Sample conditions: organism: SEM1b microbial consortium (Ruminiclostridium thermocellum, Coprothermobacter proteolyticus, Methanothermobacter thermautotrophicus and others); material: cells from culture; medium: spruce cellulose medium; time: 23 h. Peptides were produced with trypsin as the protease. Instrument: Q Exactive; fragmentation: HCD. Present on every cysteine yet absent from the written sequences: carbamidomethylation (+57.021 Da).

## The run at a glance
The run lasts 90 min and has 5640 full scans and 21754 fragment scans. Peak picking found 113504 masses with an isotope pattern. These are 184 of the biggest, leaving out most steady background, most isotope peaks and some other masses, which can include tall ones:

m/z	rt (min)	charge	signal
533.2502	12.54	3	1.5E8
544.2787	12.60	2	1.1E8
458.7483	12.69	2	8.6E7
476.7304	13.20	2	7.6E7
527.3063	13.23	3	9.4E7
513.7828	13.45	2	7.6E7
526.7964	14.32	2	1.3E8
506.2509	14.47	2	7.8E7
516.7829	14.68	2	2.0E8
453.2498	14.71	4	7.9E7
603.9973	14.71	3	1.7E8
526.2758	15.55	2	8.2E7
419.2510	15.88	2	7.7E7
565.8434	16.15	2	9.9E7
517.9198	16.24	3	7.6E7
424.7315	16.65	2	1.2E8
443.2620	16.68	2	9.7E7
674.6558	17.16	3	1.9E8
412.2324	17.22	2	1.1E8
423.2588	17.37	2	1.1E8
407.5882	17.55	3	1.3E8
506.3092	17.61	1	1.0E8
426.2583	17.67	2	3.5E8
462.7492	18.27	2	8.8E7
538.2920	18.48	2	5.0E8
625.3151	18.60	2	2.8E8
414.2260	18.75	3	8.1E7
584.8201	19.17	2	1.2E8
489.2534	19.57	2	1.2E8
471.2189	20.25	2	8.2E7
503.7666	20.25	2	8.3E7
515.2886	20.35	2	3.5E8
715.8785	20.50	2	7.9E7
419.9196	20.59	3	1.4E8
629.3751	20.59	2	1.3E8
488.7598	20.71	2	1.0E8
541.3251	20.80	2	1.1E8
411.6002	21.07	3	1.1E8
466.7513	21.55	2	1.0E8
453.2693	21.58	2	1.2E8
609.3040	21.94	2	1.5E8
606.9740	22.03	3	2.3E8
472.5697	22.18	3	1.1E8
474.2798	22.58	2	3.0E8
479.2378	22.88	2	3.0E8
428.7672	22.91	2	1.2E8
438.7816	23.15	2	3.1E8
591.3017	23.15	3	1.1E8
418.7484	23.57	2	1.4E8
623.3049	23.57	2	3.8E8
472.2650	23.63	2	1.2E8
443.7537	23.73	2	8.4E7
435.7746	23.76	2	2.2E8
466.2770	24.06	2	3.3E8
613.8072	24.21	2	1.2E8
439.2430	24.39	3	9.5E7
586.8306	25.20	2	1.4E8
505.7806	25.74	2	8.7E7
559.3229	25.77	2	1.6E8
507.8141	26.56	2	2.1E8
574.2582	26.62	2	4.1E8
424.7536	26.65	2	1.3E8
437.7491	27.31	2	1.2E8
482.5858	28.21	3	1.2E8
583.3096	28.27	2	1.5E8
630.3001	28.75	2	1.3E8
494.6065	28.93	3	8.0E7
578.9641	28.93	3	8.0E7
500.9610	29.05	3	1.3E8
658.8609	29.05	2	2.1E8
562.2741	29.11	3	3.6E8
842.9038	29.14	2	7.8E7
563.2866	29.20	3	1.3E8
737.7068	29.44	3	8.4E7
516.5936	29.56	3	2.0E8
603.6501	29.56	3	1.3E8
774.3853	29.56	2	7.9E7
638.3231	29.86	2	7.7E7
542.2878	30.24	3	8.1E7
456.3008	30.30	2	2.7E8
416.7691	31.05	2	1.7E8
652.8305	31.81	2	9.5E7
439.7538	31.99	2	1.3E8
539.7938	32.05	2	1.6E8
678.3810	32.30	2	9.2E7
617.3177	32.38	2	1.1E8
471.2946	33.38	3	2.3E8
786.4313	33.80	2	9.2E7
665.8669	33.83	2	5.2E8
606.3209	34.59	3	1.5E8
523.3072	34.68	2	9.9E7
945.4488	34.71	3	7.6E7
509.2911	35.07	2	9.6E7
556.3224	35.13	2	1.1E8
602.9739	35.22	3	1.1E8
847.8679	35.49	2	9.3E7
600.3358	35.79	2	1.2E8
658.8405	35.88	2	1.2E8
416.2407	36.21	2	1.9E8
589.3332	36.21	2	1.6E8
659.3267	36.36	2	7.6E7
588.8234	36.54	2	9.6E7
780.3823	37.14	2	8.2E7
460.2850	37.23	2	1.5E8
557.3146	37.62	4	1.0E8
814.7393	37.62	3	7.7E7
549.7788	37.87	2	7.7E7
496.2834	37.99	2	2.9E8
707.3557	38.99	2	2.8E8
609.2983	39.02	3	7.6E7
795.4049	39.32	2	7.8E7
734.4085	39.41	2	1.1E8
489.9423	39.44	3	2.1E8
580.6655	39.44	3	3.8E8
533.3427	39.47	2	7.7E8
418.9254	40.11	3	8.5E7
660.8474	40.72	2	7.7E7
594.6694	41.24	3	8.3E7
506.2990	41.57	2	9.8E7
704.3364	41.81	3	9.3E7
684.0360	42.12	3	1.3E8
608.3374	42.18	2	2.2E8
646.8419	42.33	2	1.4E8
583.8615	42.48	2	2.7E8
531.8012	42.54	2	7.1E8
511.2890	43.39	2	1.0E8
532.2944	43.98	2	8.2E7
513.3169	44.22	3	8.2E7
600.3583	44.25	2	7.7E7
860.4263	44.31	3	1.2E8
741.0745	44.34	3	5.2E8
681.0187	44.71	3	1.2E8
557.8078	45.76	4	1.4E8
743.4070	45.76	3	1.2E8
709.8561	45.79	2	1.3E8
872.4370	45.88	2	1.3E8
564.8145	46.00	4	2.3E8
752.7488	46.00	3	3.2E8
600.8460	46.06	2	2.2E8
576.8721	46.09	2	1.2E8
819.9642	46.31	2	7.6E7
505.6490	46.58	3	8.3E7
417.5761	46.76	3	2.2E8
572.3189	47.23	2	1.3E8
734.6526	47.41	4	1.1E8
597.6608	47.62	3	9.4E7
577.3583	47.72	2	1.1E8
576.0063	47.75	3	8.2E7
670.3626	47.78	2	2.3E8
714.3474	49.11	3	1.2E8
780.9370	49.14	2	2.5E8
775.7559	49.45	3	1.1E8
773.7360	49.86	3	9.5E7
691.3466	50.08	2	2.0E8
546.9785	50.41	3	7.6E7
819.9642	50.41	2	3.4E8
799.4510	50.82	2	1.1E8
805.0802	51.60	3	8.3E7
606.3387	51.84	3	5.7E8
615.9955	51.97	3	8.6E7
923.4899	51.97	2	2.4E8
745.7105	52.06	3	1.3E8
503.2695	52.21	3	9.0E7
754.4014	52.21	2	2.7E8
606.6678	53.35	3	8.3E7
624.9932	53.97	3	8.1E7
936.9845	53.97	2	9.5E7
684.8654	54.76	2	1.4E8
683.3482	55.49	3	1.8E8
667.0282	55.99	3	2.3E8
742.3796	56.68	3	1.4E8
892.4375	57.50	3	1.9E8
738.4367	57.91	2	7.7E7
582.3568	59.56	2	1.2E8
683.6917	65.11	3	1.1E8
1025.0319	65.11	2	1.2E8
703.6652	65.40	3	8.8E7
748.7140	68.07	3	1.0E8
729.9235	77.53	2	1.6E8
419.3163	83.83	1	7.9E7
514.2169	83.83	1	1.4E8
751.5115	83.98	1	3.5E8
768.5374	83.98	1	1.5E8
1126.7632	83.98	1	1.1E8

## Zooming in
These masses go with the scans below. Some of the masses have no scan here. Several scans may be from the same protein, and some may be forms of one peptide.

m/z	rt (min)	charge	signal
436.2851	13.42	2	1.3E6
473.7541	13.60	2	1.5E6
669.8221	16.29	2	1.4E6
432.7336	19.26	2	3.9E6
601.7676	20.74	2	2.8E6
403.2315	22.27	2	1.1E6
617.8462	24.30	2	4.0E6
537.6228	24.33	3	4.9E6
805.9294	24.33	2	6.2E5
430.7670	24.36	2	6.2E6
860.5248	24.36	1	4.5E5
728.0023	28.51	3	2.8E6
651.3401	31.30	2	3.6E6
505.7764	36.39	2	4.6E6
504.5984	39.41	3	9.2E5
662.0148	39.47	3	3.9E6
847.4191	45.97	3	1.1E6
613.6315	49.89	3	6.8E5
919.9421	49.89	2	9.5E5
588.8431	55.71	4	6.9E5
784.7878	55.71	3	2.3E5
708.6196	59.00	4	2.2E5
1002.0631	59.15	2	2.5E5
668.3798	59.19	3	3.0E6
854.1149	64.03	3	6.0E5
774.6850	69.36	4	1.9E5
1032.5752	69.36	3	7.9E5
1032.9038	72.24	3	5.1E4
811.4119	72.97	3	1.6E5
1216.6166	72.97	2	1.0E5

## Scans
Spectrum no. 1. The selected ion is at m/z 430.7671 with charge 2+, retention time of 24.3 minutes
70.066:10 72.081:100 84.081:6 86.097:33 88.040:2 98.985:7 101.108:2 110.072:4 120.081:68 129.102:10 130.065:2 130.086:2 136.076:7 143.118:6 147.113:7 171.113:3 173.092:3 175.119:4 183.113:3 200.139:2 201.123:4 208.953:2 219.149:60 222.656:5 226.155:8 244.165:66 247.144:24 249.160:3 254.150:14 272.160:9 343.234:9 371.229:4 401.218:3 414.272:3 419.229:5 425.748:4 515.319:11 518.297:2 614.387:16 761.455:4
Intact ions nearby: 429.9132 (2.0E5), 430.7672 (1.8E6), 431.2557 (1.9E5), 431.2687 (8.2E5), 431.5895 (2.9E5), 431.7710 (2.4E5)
What each peak is: 147.113 (y(1)), 244.165 (y(2)), 343.234 (y(3)), 414.272 (y(4)), 515.319 (y(5)), 614.387 (y(6)), 761.455 (y(7)), 247.144 (b(2)), 518.297 (b(5)), 129.102 (y(1)-H2O), 130.086 (y(1)-NH3), 226.155 (y(2)-H2O), 249.160 (y(5)-H2O(2+)), 219.149 (a(2)), 143.118 (internal AV-CO), 171.113 (internal AV), 173.092 (internal TA), 183.113 (internal VT-H2O), 201.123 (internal VT), 254.150 (internal VTA-H2O), 272.160 (internal VTA), 371.229 (internal VTAV), 419.229 (internal FVTA), 70.066 (P immonium), 72.081 (V immonium), 84.081 (K-NH3 immonium), 101.108 (K immonium), 120.081 (F immonium)
Top hit: VFVTAVPK
Confidence: confident
Protein: Type IV pilus assembly protein PilM (Cthe_0656, A3DD62, Acetivibrio thermocellus)

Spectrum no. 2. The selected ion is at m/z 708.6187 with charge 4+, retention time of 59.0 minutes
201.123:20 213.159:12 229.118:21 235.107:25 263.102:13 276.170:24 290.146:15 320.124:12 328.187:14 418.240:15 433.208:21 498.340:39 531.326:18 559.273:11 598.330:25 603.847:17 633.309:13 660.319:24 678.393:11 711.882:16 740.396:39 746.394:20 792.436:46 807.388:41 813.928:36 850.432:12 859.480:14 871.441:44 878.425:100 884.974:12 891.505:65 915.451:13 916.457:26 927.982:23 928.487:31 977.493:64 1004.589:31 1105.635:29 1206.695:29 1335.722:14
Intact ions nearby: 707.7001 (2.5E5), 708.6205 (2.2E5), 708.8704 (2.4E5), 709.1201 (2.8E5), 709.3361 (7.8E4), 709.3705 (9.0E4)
What each peak is: 290.146 (y(2)), 418.240 (y(3)), 531.326 (y(4)), 678.393 (y(5)), 792.436 (y(6)), 891.505 (y(7)), 1004.589 (y(8)), 1105.635 (y(9)), 603.847 (y(10)(2+)), 1335.722 (y(11)), 711.882 (y(12)(2+)), 740.396 (y(13)(2+)), 813.928 (y(14)(2+)), 871.441 (y(15)(2+)), 927.982 (y(16)(2+)), 559.273 (b(5)), 660.319 (b(6)), 807.388 (b(7)), 878.425 (b(8)), 977.493 (b(9)), 850.432 (a(8)), 201.123 (internal VE-CO), 213.159 (internal VL), 229.118 (internal VE), 235.107 (internal DF-CO), 263.102 (internal DF), 320.124 (internal DFG), 328.187 (internal VLD), 433.208 (internal LDFG), 928.487 (y(16)(2+) isotope)
Top hit: KVESDTFAVLDFGSETTIVNFLKDR
Confidence: confident
Protein: Type IV pilus assembly protein PilM (Cthe_0656, A3DD62, Acetivibrio thermocellus)

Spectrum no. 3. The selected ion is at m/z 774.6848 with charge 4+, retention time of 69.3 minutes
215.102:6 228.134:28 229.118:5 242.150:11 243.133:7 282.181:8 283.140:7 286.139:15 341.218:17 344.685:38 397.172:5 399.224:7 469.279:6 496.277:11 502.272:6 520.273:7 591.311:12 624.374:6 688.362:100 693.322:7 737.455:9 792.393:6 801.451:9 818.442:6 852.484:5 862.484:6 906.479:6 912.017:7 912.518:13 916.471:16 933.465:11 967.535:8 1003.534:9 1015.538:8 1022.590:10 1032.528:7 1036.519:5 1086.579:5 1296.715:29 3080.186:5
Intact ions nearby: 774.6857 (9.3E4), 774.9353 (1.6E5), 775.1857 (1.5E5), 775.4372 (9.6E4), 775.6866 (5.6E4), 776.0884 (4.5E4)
What each peak is: 520.273 (y(5)), 591.311 (y(6)), 688.362 (y(7)), 344.685 (y(7)(2+)), 801.451 (y(8)), 916.471 (y(9)), 1015.538 (y(10)), 1086.579 (y(11)), 1296.715 (y(13)), 912.017 (y(18)(2+)), 228.134 (b(2)), 341.218 (b(3)), 469.279 (b(4)), 818.442 (b(7)), 933.465 (b(8)), 1032.528 (b(9)), 967.535 (y(19)-NH3(2+)), 215.102 (internal VD), 229.118 (internal LD), 242.150 (internal LQ), 282.181 (internal PLA), 283.140 (internal PAN), 286.139 (internal GLD), 399.224 (internal GLDL), 496.277 (internal PLAVD), 912.518 (y(18)(2+) isotope)
Top hit: NILQSYVDVLQGLDLKPLAVDIPANSTAK
Confidence: confident
Protein: Type IV pilus assembly protein PilM (Cthe_0656, A3DD62, Acetivibrio thermocellus)

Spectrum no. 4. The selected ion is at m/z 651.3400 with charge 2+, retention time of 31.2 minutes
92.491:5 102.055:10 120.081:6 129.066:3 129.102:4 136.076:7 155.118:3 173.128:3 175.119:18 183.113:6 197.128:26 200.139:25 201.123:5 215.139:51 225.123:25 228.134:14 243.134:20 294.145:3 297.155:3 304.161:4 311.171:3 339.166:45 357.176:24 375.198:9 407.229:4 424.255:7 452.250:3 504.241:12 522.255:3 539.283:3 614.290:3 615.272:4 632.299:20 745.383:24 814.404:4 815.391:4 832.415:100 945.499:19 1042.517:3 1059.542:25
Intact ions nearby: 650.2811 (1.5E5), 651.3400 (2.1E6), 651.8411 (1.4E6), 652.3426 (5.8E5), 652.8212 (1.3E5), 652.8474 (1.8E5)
What each peak is: 175.119 (y(1)), 304.161 (y(2)), 375.198 (y(3)), 504.241 (y(4)), 632.299 (y(5)), 745.383 (y(6)), 832.415 (y(7)), 945.499 (y(8)), 1059.542 (y(9)), 243.134 (b(2)), 357.176 (b(3)), 614.290 (y(5)-H2O), 615.272 (y(5)-NH3), 814.404 (y(7)-H2O), 815.391 (y(7)-NH3), 1042.517 (y(9)-NH3), 225.123 (b(2)-H2O), 339.166 (b(3)-H2O), 452.250 (b(4)-H2O), 539.283 (b(5)-H2O), 102.055 (a(1)), 215.139 (a(2)), 173.128 (internal IS-CO), 183.113 (internal IS-H2O), 200.139 (internal LN-CO), 201.123 (internal IS), 228.134 (internal LN)
Top hit: ELNISLQEAER
Confidence: confident
Protein: Type IV pilus assembly protein PilM (Cthe_0656, A3DD62, Acetivibrio thermocellus)

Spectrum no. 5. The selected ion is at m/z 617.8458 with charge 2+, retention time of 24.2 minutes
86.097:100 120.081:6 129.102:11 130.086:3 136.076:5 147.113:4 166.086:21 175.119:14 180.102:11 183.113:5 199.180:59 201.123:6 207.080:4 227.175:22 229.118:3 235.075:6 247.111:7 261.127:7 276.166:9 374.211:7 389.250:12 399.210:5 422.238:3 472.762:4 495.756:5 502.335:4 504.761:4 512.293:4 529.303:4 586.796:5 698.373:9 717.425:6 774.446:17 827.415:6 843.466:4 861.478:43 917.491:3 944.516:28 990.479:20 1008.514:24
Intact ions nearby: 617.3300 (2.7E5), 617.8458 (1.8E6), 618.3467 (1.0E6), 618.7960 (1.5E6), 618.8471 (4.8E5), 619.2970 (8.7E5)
What each peak is: 175.119 (y(1)), 276.166 (y(2)), 389.250 (y(3)), 502.335 (y(4)), 717.425 (y(6)), 774.446 (y(7)), 861.478 (y(8)), 1008.514 (y(9)), 504.761 (y(9)(2+)), 227.175 (b(2)), 374.211 (b(3)), 843.466 (y(8)-H2O), 422.238 (y(8)-H2O(2+)), 944.516 (y(9)-CH4SO), 472.762 (y(9)-CH4SO(2+)), 495.756 (y(9)-H2O(2+)), 199.180 (a(2)), 207.080 (internal M[+15.9949]S-CO), 235.075 (internal M[+15.9949]S), 261.127 (internal IM[+15.9949]), 86.097 (L/I immonium)
Top hit: IIM[+15.9949]SGTNIITR
Confidence: confident
Protein: Type IV pilus assembly protein PilM (Cthe_0656, A3DD62, Acetivibrio thermocellus)

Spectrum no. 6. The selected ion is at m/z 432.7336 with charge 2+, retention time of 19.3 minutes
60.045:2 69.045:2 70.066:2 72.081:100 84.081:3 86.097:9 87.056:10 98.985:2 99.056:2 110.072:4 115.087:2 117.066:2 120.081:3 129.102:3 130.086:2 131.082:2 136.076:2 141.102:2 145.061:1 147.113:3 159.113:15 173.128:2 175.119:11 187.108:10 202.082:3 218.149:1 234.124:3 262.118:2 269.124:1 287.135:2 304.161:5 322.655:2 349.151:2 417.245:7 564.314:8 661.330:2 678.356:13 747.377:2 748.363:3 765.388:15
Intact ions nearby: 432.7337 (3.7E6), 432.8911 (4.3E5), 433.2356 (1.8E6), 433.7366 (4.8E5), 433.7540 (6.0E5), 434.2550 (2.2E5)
What each peak is: 175.119 (y(1)), 304.161 (y(2)), 417.245 (y(3)), 564.314 (y(4)), 678.356 (y(5)), 765.388 (y(6)), 187.108 (b(2)), 287.135 (y(2)-NH3), 661.330 (y(5)-NH3), 747.377 (y(6)-H2O), 748.363 (y(6)-NH3), 159.113 (a(2)), 202.082 (internal SN), 234.124 (internal NF-CO), 262.118 (internal NF), 349.151 (internal SNF), 60.045 (S immonium), 72.081 (V immonium), 86.097 (L/I immonium), 87.056 (N immonium), 120.081 (F immonium)
Top hit: VSNFIER
Confidence: confident
Protein: Type IV pilus assembly protein PilM (Cthe_0656, A3DD62, Acetivibrio thermocellus)

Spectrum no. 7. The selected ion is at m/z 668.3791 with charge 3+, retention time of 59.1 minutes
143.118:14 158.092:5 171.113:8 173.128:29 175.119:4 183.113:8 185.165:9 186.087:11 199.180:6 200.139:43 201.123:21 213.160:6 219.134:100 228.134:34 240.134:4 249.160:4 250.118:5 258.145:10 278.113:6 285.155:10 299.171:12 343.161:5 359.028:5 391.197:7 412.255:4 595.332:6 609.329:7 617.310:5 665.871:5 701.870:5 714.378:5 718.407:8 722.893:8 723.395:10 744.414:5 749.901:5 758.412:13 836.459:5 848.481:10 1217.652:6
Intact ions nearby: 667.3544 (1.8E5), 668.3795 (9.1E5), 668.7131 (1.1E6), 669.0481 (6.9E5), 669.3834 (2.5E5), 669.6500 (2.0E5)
What each peak is: 219.134 (y(2)), 228.134 (b(2)), 343.161 (b(3)), 714.378 (b(6)), 1217.652 (b(10)), 609.329 (b(10)(2+)), 665.871 (b(11)(2+)), 722.893 (b(12)(2+)), 758.412 (b(13)(2+)), 836.459 (b(15)(2+)), 201.123 (y(2)-H2O), 749.901 (b(13)-NH3(2+)), 200.139 (a(2)), 143.118 (internal AV-CO), 158.092 (internal NA-CO), 171.113 (internal AV), 186.087 (internal NA), 240.134 (internal GIS-H2O), 250.118 (internal NY-CO), 258.145 (internal GIS), 278.113 (internal NY), 285.155 (internal NAV), 299.171 (internal INA), 391.197 (internal LNY), 412.255 (internal LINA), 723.395 (b(12)(2+) isotope)
Top hit: NLDKDKLNYLINAVGISL
Confidence: confident
Protein: Type IV pilus assembly protein PilM (Cthe_0656, A3DD62, Acetivibrio thermocellus)

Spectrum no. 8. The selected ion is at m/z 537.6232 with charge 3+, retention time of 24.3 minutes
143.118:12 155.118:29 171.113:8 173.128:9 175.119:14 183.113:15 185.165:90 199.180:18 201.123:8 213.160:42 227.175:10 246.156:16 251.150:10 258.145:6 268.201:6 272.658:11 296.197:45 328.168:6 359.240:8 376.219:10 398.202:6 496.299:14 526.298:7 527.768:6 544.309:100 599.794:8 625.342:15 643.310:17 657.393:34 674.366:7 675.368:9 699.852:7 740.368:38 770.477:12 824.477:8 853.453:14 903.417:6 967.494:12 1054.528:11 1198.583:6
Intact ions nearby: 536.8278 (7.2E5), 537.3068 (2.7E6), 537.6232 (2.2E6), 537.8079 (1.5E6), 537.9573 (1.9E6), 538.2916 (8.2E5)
What each peak is: 175.119 (y(1)), 246.156 (y(2)), 359.240 (y(3)), 496.299 (y(4)), 625.342 (y(5)), 740.368 (y(6)), 853.453 (y(7)), 967.494 (y(8)), 1054.528 (y(9)), 527.768 (y(9)(2+)), 1198.583 (y(11)), 599.794 (y(11)(2+)), 643.310 (y(12)(2+)), 699.852 (y(13)(2+)), 213.160 (b(2)), 185.165 (a(2)), 173.128 (internal LS-CO), 183.113 (internal LS-H2O), 199.180 (internal IL-CO), 201.123 (internal LS), 227.175 (internal IL), 251.150 (internal HI), 258.145 (internal LSG)
Top hit: VILSGSSNIDEHIAR
Confidence: confident
Protein: Type IV pilus assembly protein PilM (Cthe_0656, A3DD62, Acetivibrio thermocellus)

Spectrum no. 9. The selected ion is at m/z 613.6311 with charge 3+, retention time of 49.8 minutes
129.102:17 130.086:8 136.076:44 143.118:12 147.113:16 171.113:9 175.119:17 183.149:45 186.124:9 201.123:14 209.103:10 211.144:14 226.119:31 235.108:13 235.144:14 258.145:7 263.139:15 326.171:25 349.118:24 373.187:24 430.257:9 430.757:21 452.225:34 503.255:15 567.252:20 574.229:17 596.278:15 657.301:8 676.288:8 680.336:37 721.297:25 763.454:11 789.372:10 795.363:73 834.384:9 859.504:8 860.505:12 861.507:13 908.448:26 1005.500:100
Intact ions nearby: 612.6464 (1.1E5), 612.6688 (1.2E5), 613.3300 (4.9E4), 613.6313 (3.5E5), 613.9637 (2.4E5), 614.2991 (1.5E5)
What each peak is: 175.119 (y(1)), 452.225 (y(3)), 567.252 (y(4)), 680.336 (y(5)), 795.363 (y(6)), 908.448 (y(7)), 1005.500 (y(8)), 503.255 (y(8)(2+)), 349.118 (b(3)), 574.229 (b(5)), 721.297 (b(6)), 834.384 (b(7)), 657.301 (b(6)-CH4SO), 183.149 (internal LP-CO), 211.144 (internal LP), 226.119 (internal PQ), 326.171 (internal PID), 373.187 (internal PQF), 136.076 (Y immonium)
Top hit: NSM[+15.9949]PQFLPIDIDNYR
Confidence: confident
Protein: Type IV pilus assembly protein PilM (Cthe_0656, A3DD62, Acetivibrio thermocellus)

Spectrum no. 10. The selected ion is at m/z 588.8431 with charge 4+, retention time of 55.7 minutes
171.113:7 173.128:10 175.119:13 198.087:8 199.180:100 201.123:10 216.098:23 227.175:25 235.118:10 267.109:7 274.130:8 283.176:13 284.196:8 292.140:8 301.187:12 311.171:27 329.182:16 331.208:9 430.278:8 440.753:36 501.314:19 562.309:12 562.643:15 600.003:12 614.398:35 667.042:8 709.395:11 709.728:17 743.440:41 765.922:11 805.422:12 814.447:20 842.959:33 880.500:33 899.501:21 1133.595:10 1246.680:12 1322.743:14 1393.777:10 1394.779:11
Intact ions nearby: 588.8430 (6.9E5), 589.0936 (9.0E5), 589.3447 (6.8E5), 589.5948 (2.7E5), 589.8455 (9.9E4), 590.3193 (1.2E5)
What each peak is: 743.440 (y(7)), 880.500 (y(8)), 440.753 (y(8)(2+)), 1322.743 (y(12)), 1393.777 (y(13)), 765.922 (y(14)(2+)), 814.447 (y(15)(2+)), 842.959 (y(16)(2+)), 562.309 (y(16)(3+)), 899.501 (y(17)(2+)), 600.003 (y(17)(3+)), 709.395 (y(21)(3+)), 227.175 (b(2)), 284.196 (b(3)), 1246.680 (b(13)), 199.180 (a(2)), 562.643 (y(16)(3+) isotope), 709.728 (y(21)(3+) isotope), 1394.779 (y(13) isotope)
Top hit: LLGASIIGPHATDIIHELVVGVK
Confidence: probable
Protein: Dihydrolipoyl dehydrogenase (LPD, F4LVP7, Tepidanaerobacter acetatoxydans)

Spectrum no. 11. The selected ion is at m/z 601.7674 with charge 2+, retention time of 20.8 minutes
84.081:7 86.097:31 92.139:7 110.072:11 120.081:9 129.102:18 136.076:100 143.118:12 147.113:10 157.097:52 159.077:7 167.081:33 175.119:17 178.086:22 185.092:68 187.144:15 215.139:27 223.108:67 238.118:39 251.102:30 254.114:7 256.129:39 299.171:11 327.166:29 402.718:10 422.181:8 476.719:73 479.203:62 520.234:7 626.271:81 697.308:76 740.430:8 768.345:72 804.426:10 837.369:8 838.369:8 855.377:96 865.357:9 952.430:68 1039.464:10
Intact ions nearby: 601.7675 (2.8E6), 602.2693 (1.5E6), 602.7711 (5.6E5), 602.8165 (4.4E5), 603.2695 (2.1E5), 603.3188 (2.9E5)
What each peak is: 175.119 (y(1)), 422.181 (y(3)), 479.203 (y(4)), 626.271 (y(5)), 697.308 (y(6)), 768.345 (y(7)), 855.377 (y(8)), 952.430 (y(9)), 476.719 (y(9)(2+)), 1039.464 (y(10)), 520.234 (y(10)(2+)), 251.102 (b(2)), 837.369 (y(8)-H2O), 223.108 (a(2)), 157.097 (internal SP-CO), 159.077 (internal SA), 167.081 (internal SP-H2O), 185.092 (internal SP), 238.118 (internal PSA-H2O), 256.129 (internal PSA), 327.166 (internal PSAA), 120.081 (F immonium), 136.076 (Y immonium), 838.369 (y(8)-H2O isotope)
Top hit: YSPSAAFGSCR
Confidence: confident
Protein: Pyrophosphate--fructose 6-phosphate 1-phosphotransferase (pfp, F4LVA1, Tepidanaerobacter acetatoxydans)

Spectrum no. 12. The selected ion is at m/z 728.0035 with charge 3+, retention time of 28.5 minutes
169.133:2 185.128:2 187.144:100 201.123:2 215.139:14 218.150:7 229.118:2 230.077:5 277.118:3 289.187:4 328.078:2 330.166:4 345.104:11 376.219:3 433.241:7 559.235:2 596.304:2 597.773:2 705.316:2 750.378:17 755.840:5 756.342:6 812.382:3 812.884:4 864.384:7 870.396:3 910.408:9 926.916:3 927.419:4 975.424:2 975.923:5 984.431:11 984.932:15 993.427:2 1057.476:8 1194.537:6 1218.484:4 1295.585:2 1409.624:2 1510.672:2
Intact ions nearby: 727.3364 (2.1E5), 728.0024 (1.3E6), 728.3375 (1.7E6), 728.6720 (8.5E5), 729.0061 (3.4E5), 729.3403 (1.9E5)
What each peak is: 218.150 (y(2)), 289.187 (y(3)), 376.219 (y(4)), 433.241 (y(5)), 596.304 (y(6)), 750.378 (y(8)), 910.408 (y(9)), 1057.476 (y(10)), 1194.537 (y(11)), 597.773 (y(11)(2+)), 1295.585 (y(12)), 1409.624 (y(13)), 705.316 (y(13)(2+)), 215.139 (b(2)), 330.166 (b(3)), 201.123 (y(2)-NH3), 975.424 (y(18)-NH3(2+)), 1510.672 (b(13)-H2O), 755.840 (b(13)-H2O(2+)), 187.144 (a(2)), 229.118 (internal ID), 756.342 (b(13)-H2O(2+) isotope), 975.923 (y(18)-NH3(2+) isotope)
Top hit: TIDN[+0.9840]DLVNTHFCPGYGSAAK isolated at M+1
Confidence: possible
Close rivals: TIDNDLVNTHFCPGYGSAAK isolated at M+2 - possible; TIDNDLVN[+0.9840]THFCPGYGSAAK isolated at M+1 - unlikely
Protein: Pyrophosphate--fructose 6-phosphate 1-phosphotransferase (pfp, F4LVA1, Tepidanaerobacter acetatoxydans)

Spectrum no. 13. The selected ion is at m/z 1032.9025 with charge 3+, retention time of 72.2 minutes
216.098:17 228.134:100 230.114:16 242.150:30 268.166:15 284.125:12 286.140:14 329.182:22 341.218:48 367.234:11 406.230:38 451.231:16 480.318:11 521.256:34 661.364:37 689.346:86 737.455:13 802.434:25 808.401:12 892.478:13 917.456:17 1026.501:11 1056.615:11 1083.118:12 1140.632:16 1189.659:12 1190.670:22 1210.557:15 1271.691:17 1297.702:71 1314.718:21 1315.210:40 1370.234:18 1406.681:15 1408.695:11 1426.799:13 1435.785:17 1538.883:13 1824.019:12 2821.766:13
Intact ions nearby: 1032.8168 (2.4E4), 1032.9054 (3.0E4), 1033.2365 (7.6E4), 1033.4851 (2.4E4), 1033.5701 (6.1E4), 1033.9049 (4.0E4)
Against scan 3, the neutral mass is about 0.98 Da heavier. The peaks in common include that scan's b(2) and b(3). Moved by the same mass: scan 3's y(5) to 521.256, y(7) to 689.346, y(8) to 802.434, y(9) to 917.456, y(13) to 1297.702.
What each peak is: 406.230 (y(4)), 521.256 (y(5)), 689.346 (y(7)), 802.434 (y(8)), 917.456 (y(9)), 1297.702 (y(13)), 1538.883 (y(15)), 1824.019 (y(18)), 1189.659 (y(23)(2+)), 1314.718 (y(25)(2+)), 228.134 (b(2)), 341.218 (b(3)), 1370.234 (y(26)-NH3(2+)), 216.098 (internal QS), 242.150 (internal LQ), 284.125 (internal PAN[+0.9840]), 286.140 (internal GLD), 329.182 (internal LQS), 1315.210 (y(25)(2+) isotope)
Top hit: NILQSYVDVLQGLDLKPLAVDIPAN[+0.9840]STAK
Confidence: probable
Protein: Type IV pilus assembly protein PilM (Cthe_0656, A3DD62, Acetivibrio thermocellus)

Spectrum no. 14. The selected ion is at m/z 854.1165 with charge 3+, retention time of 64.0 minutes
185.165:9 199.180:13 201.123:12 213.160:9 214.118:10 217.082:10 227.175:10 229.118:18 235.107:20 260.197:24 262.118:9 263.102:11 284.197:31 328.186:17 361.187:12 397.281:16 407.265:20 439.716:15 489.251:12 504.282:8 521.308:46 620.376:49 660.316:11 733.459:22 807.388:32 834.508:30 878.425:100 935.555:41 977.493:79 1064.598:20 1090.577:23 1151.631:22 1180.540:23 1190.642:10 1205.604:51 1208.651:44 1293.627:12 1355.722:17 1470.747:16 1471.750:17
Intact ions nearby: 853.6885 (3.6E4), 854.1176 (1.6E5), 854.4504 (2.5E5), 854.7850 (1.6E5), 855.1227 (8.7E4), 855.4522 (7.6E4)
Against scan 2, the neutral mass is about 271.12 Da lighter. Shared peaks include that scan's b(6), b(7), b(8) and b(9). Moved by the same mass: scan 2's y(5) to 407.265 (y(3) here), y(6) to 521.308 (y(4) here), y(7) to 620.376 (y(5) here), y(8) to 733.459 (y(6) here), y(9) to 834.508 (y(7) here).
What each peak is: 260.197 (y(2)), 407.265 (y(3)), 521.308 (y(4)), 620.376 (y(5)), 733.459 (y(6)), 834.508 (y(7)), 935.555 (y(8)), 1064.598 (y(9)), 1151.631 (y(10)), 1208.651 (y(11)), 1355.722 (y(12)), 1470.747 (y(13)), 660.316 (b(6)), 807.388 (b(7)), 878.425 (b(8)), 439.716 (b(8)(2+)), 977.493 (b(9)), 489.251 (b(9)(2+)), 1090.577 (b(10)), 1205.604 (b(11)), 504.282 (y(4)-NH3), 1190.642 (y(11)-H2O), 185.165 (internal VL-CO), 201.123 (internal VE-CO), 213.160 (internal VL), 214.118 (internal VN), 217.082 (internal ES), 229.118 (internal VE), 235.107 (internal DF-CO), 262.118 (internal NF), 263.102 (internal DF), 284.197 (internal AVL), 328.186 (internal VLD), 361.187 (internal VNF), 1471.750 (y(13) isotope)
Top hit: KVESDTFAVLDFGSETTIVNFLK
Confidence: confident
Protein: Type IV pilus assembly protein PilM (Cthe_0656, A3DD62, Acetivibrio thermocellus)

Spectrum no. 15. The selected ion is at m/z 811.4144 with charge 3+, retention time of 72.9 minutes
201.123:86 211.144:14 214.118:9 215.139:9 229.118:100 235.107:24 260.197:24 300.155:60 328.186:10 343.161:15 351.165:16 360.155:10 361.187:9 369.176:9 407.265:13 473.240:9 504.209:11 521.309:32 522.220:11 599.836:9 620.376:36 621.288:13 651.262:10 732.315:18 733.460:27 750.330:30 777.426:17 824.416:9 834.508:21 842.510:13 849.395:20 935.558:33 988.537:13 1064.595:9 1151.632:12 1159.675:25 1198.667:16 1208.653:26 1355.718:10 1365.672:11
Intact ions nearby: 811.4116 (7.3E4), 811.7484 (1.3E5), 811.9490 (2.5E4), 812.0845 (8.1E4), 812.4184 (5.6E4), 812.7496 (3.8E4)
Relative to scan 14, the neutral mass is about 128.11 Da lighter. The peaks in common include that scan's y(5), y(6), y(7), y(8), y(9), y(10), y(11) and y(12). Moved by the same mass: that scan's b(8) to 750.330 (b(7) here), b(9) to 849.395 (b(8) here).
What each peak is: 260.197 (y(2)), 407.265 (y(3)), 521.309 (y(4)), 620.376 (y(5)), 733.460 (y(6)), 834.508 (y(7)), 935.558 (y(8)), 1064.595 (y(9)), 1151.632 (y(10)), 1208.653 (y(11)), 1355.718 (y(12)), 229.118 (b(2)), 750.330 (b(7)), 849.395 (b(8)), 732.315 (b(7)-H2O), 201.123 (a(2)), 214.118 (internal VN), 215.139 (internal TI), 328.186 (internal VLD), 361.187 (internal VNF)
Top hit: VESDTFAVLDFGSETTIVNFLK
Confidence: confident
Protein: Type IV pilus assembly protein PilM (Cthe_0656, A3DD62, Acetivibrio thermocellus)

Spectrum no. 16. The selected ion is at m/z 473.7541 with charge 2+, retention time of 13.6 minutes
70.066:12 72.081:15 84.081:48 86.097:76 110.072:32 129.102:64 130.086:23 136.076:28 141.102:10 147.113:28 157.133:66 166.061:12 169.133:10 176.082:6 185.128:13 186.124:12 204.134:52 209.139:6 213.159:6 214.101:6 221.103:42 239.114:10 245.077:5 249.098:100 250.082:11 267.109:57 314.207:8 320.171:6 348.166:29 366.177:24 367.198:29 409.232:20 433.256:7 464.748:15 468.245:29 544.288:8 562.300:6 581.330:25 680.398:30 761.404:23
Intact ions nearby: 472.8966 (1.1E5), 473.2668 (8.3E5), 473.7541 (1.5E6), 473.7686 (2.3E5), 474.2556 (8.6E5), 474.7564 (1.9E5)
What each peak is: 147.113 (y(1)), 204.134 (y(2)), 367.198 (y(3)), 468.245 (y(4)), 581.330 (y(5)), 680.398 (y(6)), 409.232 (y(7)(2+)), 267.109 (b(2)), 366.177 (b(3)), 129.102 (y(1)-H2O), 130.086 (y(1)-NH3), 186.124 (y(2)-H2O), 249.098 (b(2)-H2O), 348.166 (b(3)-H2O), 562.300 (b(5)-H2O), 239.114 (a(2)), 464.748 (precursor-H2O(2+)), 213.159 (internal VI), 314.207 (internal VIT), 72.081 (V immonium), 84.081 (K-NH3 immonium), 86.097 (L/I immonium), 110.072 (H immonium), 136.076 (Y immonium)
Top hit: EHVITYGK
Confidence: confident
Protein: Type IV pilus assembly protein PilM (Cthe_0656, A3DD62, Acetivibrio thermocellus)

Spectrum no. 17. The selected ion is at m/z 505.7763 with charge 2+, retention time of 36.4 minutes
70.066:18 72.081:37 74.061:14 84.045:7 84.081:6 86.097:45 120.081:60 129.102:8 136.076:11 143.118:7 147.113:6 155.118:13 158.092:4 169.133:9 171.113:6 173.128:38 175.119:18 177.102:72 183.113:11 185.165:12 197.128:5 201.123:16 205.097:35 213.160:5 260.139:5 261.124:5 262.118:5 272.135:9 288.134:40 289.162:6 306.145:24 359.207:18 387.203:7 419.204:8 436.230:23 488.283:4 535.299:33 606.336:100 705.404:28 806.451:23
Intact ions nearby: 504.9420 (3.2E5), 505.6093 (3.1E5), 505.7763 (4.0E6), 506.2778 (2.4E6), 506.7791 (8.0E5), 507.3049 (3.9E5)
What each peak is: 175.119 (y(1)), 289.162 (y(2)), 436.230 (y(3)), 535.299 (y(4)), 606.336 (y(5)), 705.404 (y(6)), 806.451 (y(7)), 205.097 (b(2)), 306.145 (b(3)), 158.092 (y(1)-NH3), 272.135 (y(2)-NH3), 419.204 (y(3)-NH3), 288.134 (b(3)-H2O), 387.203 (b(4)-H2O), 177.102 (a(2)), 143.118 (internal VA-CO), 171.113 (internal VA), 173.128 (internal TV-CO), 183.113 (internal TV-H2O), 201.123 (internal TV), 262.118 (internal FN), 72.081 (V immonium), 74.061 (T immonium), 120.081 (F immonium)
Top hit: GFTVAVFNR
Confidence: confident
Protein: 6-phosphogluconate dehydrogenase, decarboxylating (gnd, L7VV64, Thermoclostridium stercorarium)

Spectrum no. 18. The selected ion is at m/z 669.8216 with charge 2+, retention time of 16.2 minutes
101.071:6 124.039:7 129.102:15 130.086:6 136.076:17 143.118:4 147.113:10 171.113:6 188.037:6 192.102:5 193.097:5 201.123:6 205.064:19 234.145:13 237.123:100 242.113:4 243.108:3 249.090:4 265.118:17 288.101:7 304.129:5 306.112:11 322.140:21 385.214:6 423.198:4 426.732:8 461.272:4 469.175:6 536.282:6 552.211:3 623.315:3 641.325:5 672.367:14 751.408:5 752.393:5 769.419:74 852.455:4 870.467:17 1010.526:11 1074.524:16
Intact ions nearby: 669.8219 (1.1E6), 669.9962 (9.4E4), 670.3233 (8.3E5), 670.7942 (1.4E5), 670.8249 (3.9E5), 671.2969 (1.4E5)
What each peak is: 147.113 (y(1)), 234.145 (y(2)), 461.272 (y(4)), 672.367 (y(6)), 769.419 (y(7)), 385.214 (y(7)(2+)), 870.467 (y(8)), 1074.524 (y(10)), 265.118 (b(2)), 322.140 (b(3)), 469.175 (b(4)), 129.102 (y(1)-H2O), 130.086 (y(1)-NH3), 751.408 (y(7)-H2O), 752.393 (y(7)-NH3), 852.455 (y(8)-H2O), 426.732 (y(8)-H2O(2+)), 1010.526 (y(10)-CH4SO), 304.129 (b(3)-H2O), 552.211 (b(5)-H2O), 237.123 (a(2)), 201.123 (internal LS), 205.064 (internal GM[+15.9949]), 249.090 (internal M[+15.9949]T), 288.101 (internal GM[+15.9949]T-H2O), 306.112 (internal GM[+15.9949]T), 423.198 (internal PPNN), 536.282 (internal PPNNL), 623.315 (internal PPNNLS), 136.076 (Y immonium)
Top hit: TYGM[+15.9949]TPPNNLSK
Confidence: confident
Protein: Type IV pilus assembly protein PilM (Cthe_0656, A3DD62, Acetivibrio thermocellus)

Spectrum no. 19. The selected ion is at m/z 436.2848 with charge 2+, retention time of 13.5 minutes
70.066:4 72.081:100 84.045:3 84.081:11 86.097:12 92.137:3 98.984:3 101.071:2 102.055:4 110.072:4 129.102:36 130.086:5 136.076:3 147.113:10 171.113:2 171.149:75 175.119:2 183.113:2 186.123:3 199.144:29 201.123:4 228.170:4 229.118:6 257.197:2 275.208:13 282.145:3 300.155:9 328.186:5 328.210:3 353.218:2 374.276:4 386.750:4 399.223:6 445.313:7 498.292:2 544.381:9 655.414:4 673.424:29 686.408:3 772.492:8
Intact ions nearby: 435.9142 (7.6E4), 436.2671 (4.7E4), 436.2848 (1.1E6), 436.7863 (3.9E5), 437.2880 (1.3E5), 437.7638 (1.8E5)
What each peak is: 147.113 (y(1)), 275.208 (y(2)), 374.276 (y(3)), 445.313 (y(4)), 544.381 (y(5)), 673.424 (y(6)), 772.492 (y(7)), 386.750 (y(7)(2+)), 199.144 (b(2)), 328.186 (b(3)), 498.292 (b(5)), 129.102 (y(1)-H2O), 130.086 (y(1)-NH3), 257.197 (y(2)-H2O), 655.414 (y(6)-H2O), 328.210 (y(6)-H2O(2+)), 171.149 (a(2)), 171.113 (internal VA), 201.123 (internal VE-CO), 228.170 (internal VK), 229.118 (internal VE), 282.145 (internal EVA-H2O), 300.155 (internal EVA), 399.223 (internal VEVA), 72.081 (V immonium), 84.045 (E-H2O immonium), 84.081 (K-NH3 immonium), 102.055 (E immonium)
Top hit: VVEVAVKK
Confidence: confident
Protein: Type IV pilus assembly protein PilM (Cthe_0656, A3DD62, Acetivibrio thermocellus)

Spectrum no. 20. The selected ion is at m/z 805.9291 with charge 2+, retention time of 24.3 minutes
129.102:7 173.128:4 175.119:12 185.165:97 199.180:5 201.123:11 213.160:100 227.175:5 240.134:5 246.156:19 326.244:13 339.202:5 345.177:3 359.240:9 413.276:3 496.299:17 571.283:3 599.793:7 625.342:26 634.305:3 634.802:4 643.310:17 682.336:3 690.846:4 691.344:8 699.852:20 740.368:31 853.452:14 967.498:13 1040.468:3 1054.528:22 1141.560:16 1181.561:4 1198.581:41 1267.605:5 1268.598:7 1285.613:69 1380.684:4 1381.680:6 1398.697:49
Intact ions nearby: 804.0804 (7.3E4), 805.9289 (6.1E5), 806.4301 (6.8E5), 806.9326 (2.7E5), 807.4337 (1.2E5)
The same neutral mass as scan 8, in a different charge state and at about the same time. The peaks in common include that scan's y(6), y(7), y(8), y(9), y(11), y(11)(2+), y(12)(2+) and y(13)(2+).
What each peak is: 175.119 (y(1)), 246.156 (y(2)), 359.240 (y(3)), 496.299 (y(4)), 625.342 (y(5)), 740.368 (y(6)), 853.452 (y(7)), 967.498 (y(8)), 1054.528 (y(9)), 1141.560 (y(10)), 571.283 (y(10)(2+)), 1198.581 (y(11)), 599.793 (y(11)(2+)), 1285.613 (y(12)), 643.310 (y(12)(2+)), 1398.697 (y(13)), 699.852 (y(13)(2+)), 213.160 (b(2)), 326.244 (b(3)), 413.276 (b(4)), 1181.561 (y(11)-NH3), 1267.605 (y(12)-H2O), 634.305 (y(12)-H2O(2+)), 634.802 (y(12)-NH3(2+)), 1380.684 (y(13)-H2O), 1381.680 (y(13)-NH3), 690.846 (y(13)-H2O(2+)), 691.344 (y(13)-NH3(2+)), 185.165 (a(2)), 173.128 (internal LS-CO), 199.180 (internal IL-CO), 201.123 (internal LS), 227.175 (internal IL), 345.177 (internal LSGS), 1268.598 (y(12)-H2O isotope)
Top hit: VILSGSSNIDEHIAR
Confidence: confident
Protein: Type IV pilus assembly protein PilM (Cthe_0656, A3DD62, Acetivibrio thermocellus)

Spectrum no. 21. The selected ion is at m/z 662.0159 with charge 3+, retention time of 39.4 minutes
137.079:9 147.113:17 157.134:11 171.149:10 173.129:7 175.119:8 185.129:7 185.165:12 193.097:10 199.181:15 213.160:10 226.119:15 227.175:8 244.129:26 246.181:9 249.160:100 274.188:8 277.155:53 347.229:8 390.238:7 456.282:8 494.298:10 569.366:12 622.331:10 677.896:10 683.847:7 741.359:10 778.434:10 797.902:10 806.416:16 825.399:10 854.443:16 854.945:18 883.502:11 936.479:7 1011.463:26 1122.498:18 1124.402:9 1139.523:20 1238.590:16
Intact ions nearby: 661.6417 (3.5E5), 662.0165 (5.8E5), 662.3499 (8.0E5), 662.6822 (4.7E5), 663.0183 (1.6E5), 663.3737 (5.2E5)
What each peak is: 147.113 (y(1)), 246.181 (y(2)), 347.229 (y(3)), 494.298 (y(4)), 825.399 (y(7)), 1011.463 (y(9)), 1139.523 (y(10)), 1238.590 (y(11)), 683.847 (y(12)(2+)), 741.359 (y(13)(2+)), 797.902 (y(14)(2+)), 854.443 (y(15)(2+)), 277.155 (b(2)), 390.238 (b(3)), 1122.498 (y(10)-NH3), 249.160 (a(2)), 199.181 (internal LI-CO), 227.175 (internal LI), 244.129 (internal DK), 456.282 (internal IDKV), 854.945 (y(15)(2+) isotope)
Top hit: IYLIDKVQGESEDFTVK
Confidence: confident
Protein: Type IV pilus assembly protein PilM (Cthe_0656, A3DD62, Acetivibrio thermocellus)

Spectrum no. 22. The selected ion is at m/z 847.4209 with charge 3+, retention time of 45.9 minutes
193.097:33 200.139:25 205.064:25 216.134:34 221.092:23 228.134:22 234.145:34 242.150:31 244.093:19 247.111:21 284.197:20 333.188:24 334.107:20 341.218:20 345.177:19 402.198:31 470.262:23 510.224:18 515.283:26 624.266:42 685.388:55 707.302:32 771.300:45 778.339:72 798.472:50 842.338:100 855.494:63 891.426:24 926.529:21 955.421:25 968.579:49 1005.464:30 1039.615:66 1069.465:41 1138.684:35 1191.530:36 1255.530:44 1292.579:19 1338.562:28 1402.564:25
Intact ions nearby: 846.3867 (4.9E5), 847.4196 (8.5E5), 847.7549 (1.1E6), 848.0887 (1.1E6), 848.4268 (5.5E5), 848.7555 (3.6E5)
What each peak is: 234.145 (y(2)), 771.300 (y(6)), 842.338 (y(7)), 955.421 (y(8)), 1069.465 (y(9)), 1255.530 (y(11)), 1402.564 (y(12)), 216.134 (b(2)), 402.198 (b(4)), 515.283 (b(5)), 685.388 (b(7)), 798.472 (b(8)), 855.494 (b(9)), 968.579 (b(10)), 1039.615 (b(11)), 1138.684 (b(12)), 345.177 (y(3)-H2O), 1338.562 (y(12)-CH4SO), 200.139 (internal KA), 205.064 (internal M[+15.9949]G), 228.134 (internal NL), 242.150 (internal GLA), 244.093 (internal EN), 247.111 (internal VM[+15.9949]), 284.197 (internal IGL), 334.107 (internal M[+15.9949]GE), 341.218 (internal GLIG)
Top hit: SKADIGLIGLAVM[+15.9949]GENLAMNM[+31.9898]ESK
Confidence: possible
Close rivals: SKADIGLIGLAVM[+15.9949]GENLAM[+31.9898]NMESK - possible
Protein: 6-phosphogluconate dehydrogenase, decarboxylating (gnd, L7VV64, Thermoclostridium stercorarium)

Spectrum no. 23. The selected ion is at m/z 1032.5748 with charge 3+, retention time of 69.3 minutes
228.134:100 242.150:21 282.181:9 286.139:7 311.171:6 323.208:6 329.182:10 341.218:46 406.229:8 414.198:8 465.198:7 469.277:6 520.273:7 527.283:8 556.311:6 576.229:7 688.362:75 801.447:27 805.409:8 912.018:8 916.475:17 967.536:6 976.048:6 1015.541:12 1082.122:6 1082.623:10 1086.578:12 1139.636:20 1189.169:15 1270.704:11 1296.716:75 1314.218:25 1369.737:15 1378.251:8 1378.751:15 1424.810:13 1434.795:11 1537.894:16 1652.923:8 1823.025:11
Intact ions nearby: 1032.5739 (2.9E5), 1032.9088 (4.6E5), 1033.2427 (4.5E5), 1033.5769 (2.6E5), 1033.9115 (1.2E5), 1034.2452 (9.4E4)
Same neutral mass as scan 3, in a different charge state and at about the same time. Recurring here: that scan's y(5), y(7), y(8), y(9), y(10), y(11), y(13) and y(18)(2+).
What each peak is: 406.229 (y(4)), 520.273 (y(5)), 688.362 (y(7)), 801.447 (y(8)), 916.475 (y(9)), 1015.541 (y(10)), 1086.578 (y(11)), 1296.716 (y(13)), 1424.810 (y(14)), 1537.894 (y(15)), 1652.923 (y(16)), 1823.025 (y(18)), 912.018 (y(18)(2+)), 976.048 (y(19)(2+)), 1082.122 (y(21)(2+)), 1139.636 (y(22)(2+)), 1189.169 (y(23)(2+)), 1270.704 (y(24)(2+)), 1314.218 (y(25)(2+)), 1378.251 (y(26)(2+)), 1434.795 (y(27)(2+)), 228.134 (b(2)), 341.218 (b(3)), 469.277 (b(4)), 556.311 (b(5)), 967.536 (y(19)-NH3(2+)), 1369.737 (y(26)-NH3(2+)), 323.208 (b(3)-H2O), 242.150 (internal LQ), 282.181 (internal PLA), 286.139 (internal GLD), 311.171 (internal LQS-H2O), 329.182 (internal LQS), 414.198 (internal QGLD), 465.198 (internal SYVD), 1082.623 (y(21)(2+) isotope), 1378.751 (y(26)(2+) isotope)
Top hit: NILQSYVDVLQGLDLKPLAVDIPANSTAK
Confidence: confident
Protein: Type IV pilus assembly protein PilM (Cthe_0656, A3DD62, Acetivibrio thermocellus)

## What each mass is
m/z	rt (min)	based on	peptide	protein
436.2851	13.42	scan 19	VVEVAVKK	Type IV pilus assembly protein PilM (A3DD62)
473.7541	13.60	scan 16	EHVITYGK	Type IV pilus assembly protein PilM (A3DD62)
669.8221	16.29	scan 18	TYGM[+15.9949]TPPNNLSK	Type IV pilus assembly protein PilM (A3DD62)
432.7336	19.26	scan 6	VSNFIER	Type IV pilus assembly protein PilM (A3DD62)
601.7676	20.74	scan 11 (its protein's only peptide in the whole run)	YSPSAAFGSCR	pfp (rests on one peptide)
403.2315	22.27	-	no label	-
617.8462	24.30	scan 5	IIM[+15.9949]SGTNIITR	Type IV pilus assembly protein PilM (A3DD62)
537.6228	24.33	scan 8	VILSGSSNIDEHIAR	Type IV pilus assembly protein PilM (A3DD62)
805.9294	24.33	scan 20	VILSGSSNIDEHIAR	Type IV pilus assembly protein PilM (A3DD62)
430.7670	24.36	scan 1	VFVTAVPK	Type IV pilus assembly protein PilM (A3DD62)
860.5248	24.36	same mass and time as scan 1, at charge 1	VFVTAVPK	Type IV pilus assembly protein PilM (A3DD62)
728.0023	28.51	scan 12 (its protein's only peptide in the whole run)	TIDN[+0.9840]DLVNTHFCPGYGSAAK isolated at M+1 (uncertain)	pfp (rests on one peptide)
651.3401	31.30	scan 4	ELNISLQEAER	Type IV pilus assembly protein PilM (A3DD62)
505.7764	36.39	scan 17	GFTVAVFNR	gnd
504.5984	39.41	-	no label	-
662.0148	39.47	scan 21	IYLIDKVQGESEDFTVK	Type IV pilus assembly protein PilM (A3DD62)
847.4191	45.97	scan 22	SKADIGLIGLAVM[+15.9949]GENLAMNM[+31.9898]ESK (site uncertain)	gnd
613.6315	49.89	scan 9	NSM[+15.9949]PQFLPIDIDNYR	Type IV pilus assembly protein PilM (A3DD62)
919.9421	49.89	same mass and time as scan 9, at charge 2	NSM[+15.9949]PQFLPIDIDNYR	Type IV pilus assembly protein PilM (A3DD62)
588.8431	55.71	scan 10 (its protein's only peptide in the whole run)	LLGASIIGPHATDIIHELVVGVK	LPD (rests on one peptide)
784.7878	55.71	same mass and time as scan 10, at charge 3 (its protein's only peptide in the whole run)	LLGASIIGPHATDIIHELVVGVK	LPD (rests on one peptide)
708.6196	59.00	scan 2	KVESDTFAVLDFGSETTIVNFLKDR	Type IV pilus assembly protein PilM (A3DD62)
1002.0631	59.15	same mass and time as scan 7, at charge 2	NLDKDKLNYLINAVGISL	Type IV pilus assembly protein PilM (A3DD62)
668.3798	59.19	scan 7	NLDKDKLNYLINAVGISL	Type IV pilus assembly protein PilM (A3DD62)
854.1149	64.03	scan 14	KVESDTFAVLDFGSETTIVNFLK	Type IV pilus assembly protein PilM (A3DD62)
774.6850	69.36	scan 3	NILQSYVDVLQGLDLKPLAVDIPANSTAK	Type IV pilus assembly protein PilM (A3DD62)
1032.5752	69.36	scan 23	NILQSYVDVLQGLDLKPLAVDIPANSTAK	Type IV pilus assembly protein PilM (A3DD62)
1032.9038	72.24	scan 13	NILQSYVDVLQGLDLKPLAVDIPAN[+0.9840]STAK	Type IV pilus assembly protein PilM (A3DD62)
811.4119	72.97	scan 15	VESDTFAVLDFGSETTIVNFLK	Type IV pilus assembly protein PilM (A3DD62)
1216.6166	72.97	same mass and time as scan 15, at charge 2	VESDTFAVLDFGSETTIVNFLK	Type IV pilus assembly protein PilM (A3DD62)

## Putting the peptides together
- Scans 1, 2, 3, 4, 5, 6, 7, 8, 9, 13, 14, 15, 16, 18, 19, 20, 21 and 23: 15 peptides of Type IV pilus assembly protein PilM (Cthe_0656, A3DD62, Acetivibrio thermocellus). These scans cover residues 24-31, 81-123, 142-178, 200-224, 231-256, 260-271, 273-287 and 351-368 of its 368 residues.
- Scans 11 and 12: 2 peptides of Pyrophosphate--fructose 6-phosphate 1-phosphotransferase (pfp, F4LVA1, Tepidanaerobacter acetatoxydans). These scans cover residues 66-76 and 133-152 of its 394 residues.
- Scans 17 and 22: 2 peptides of 6-phosphogluconate dehydrogenase, decarboxylating (gnd, L7VV64, Thermoclostridium stercorarium). These scans cover residues 2-34 of its 483 residues.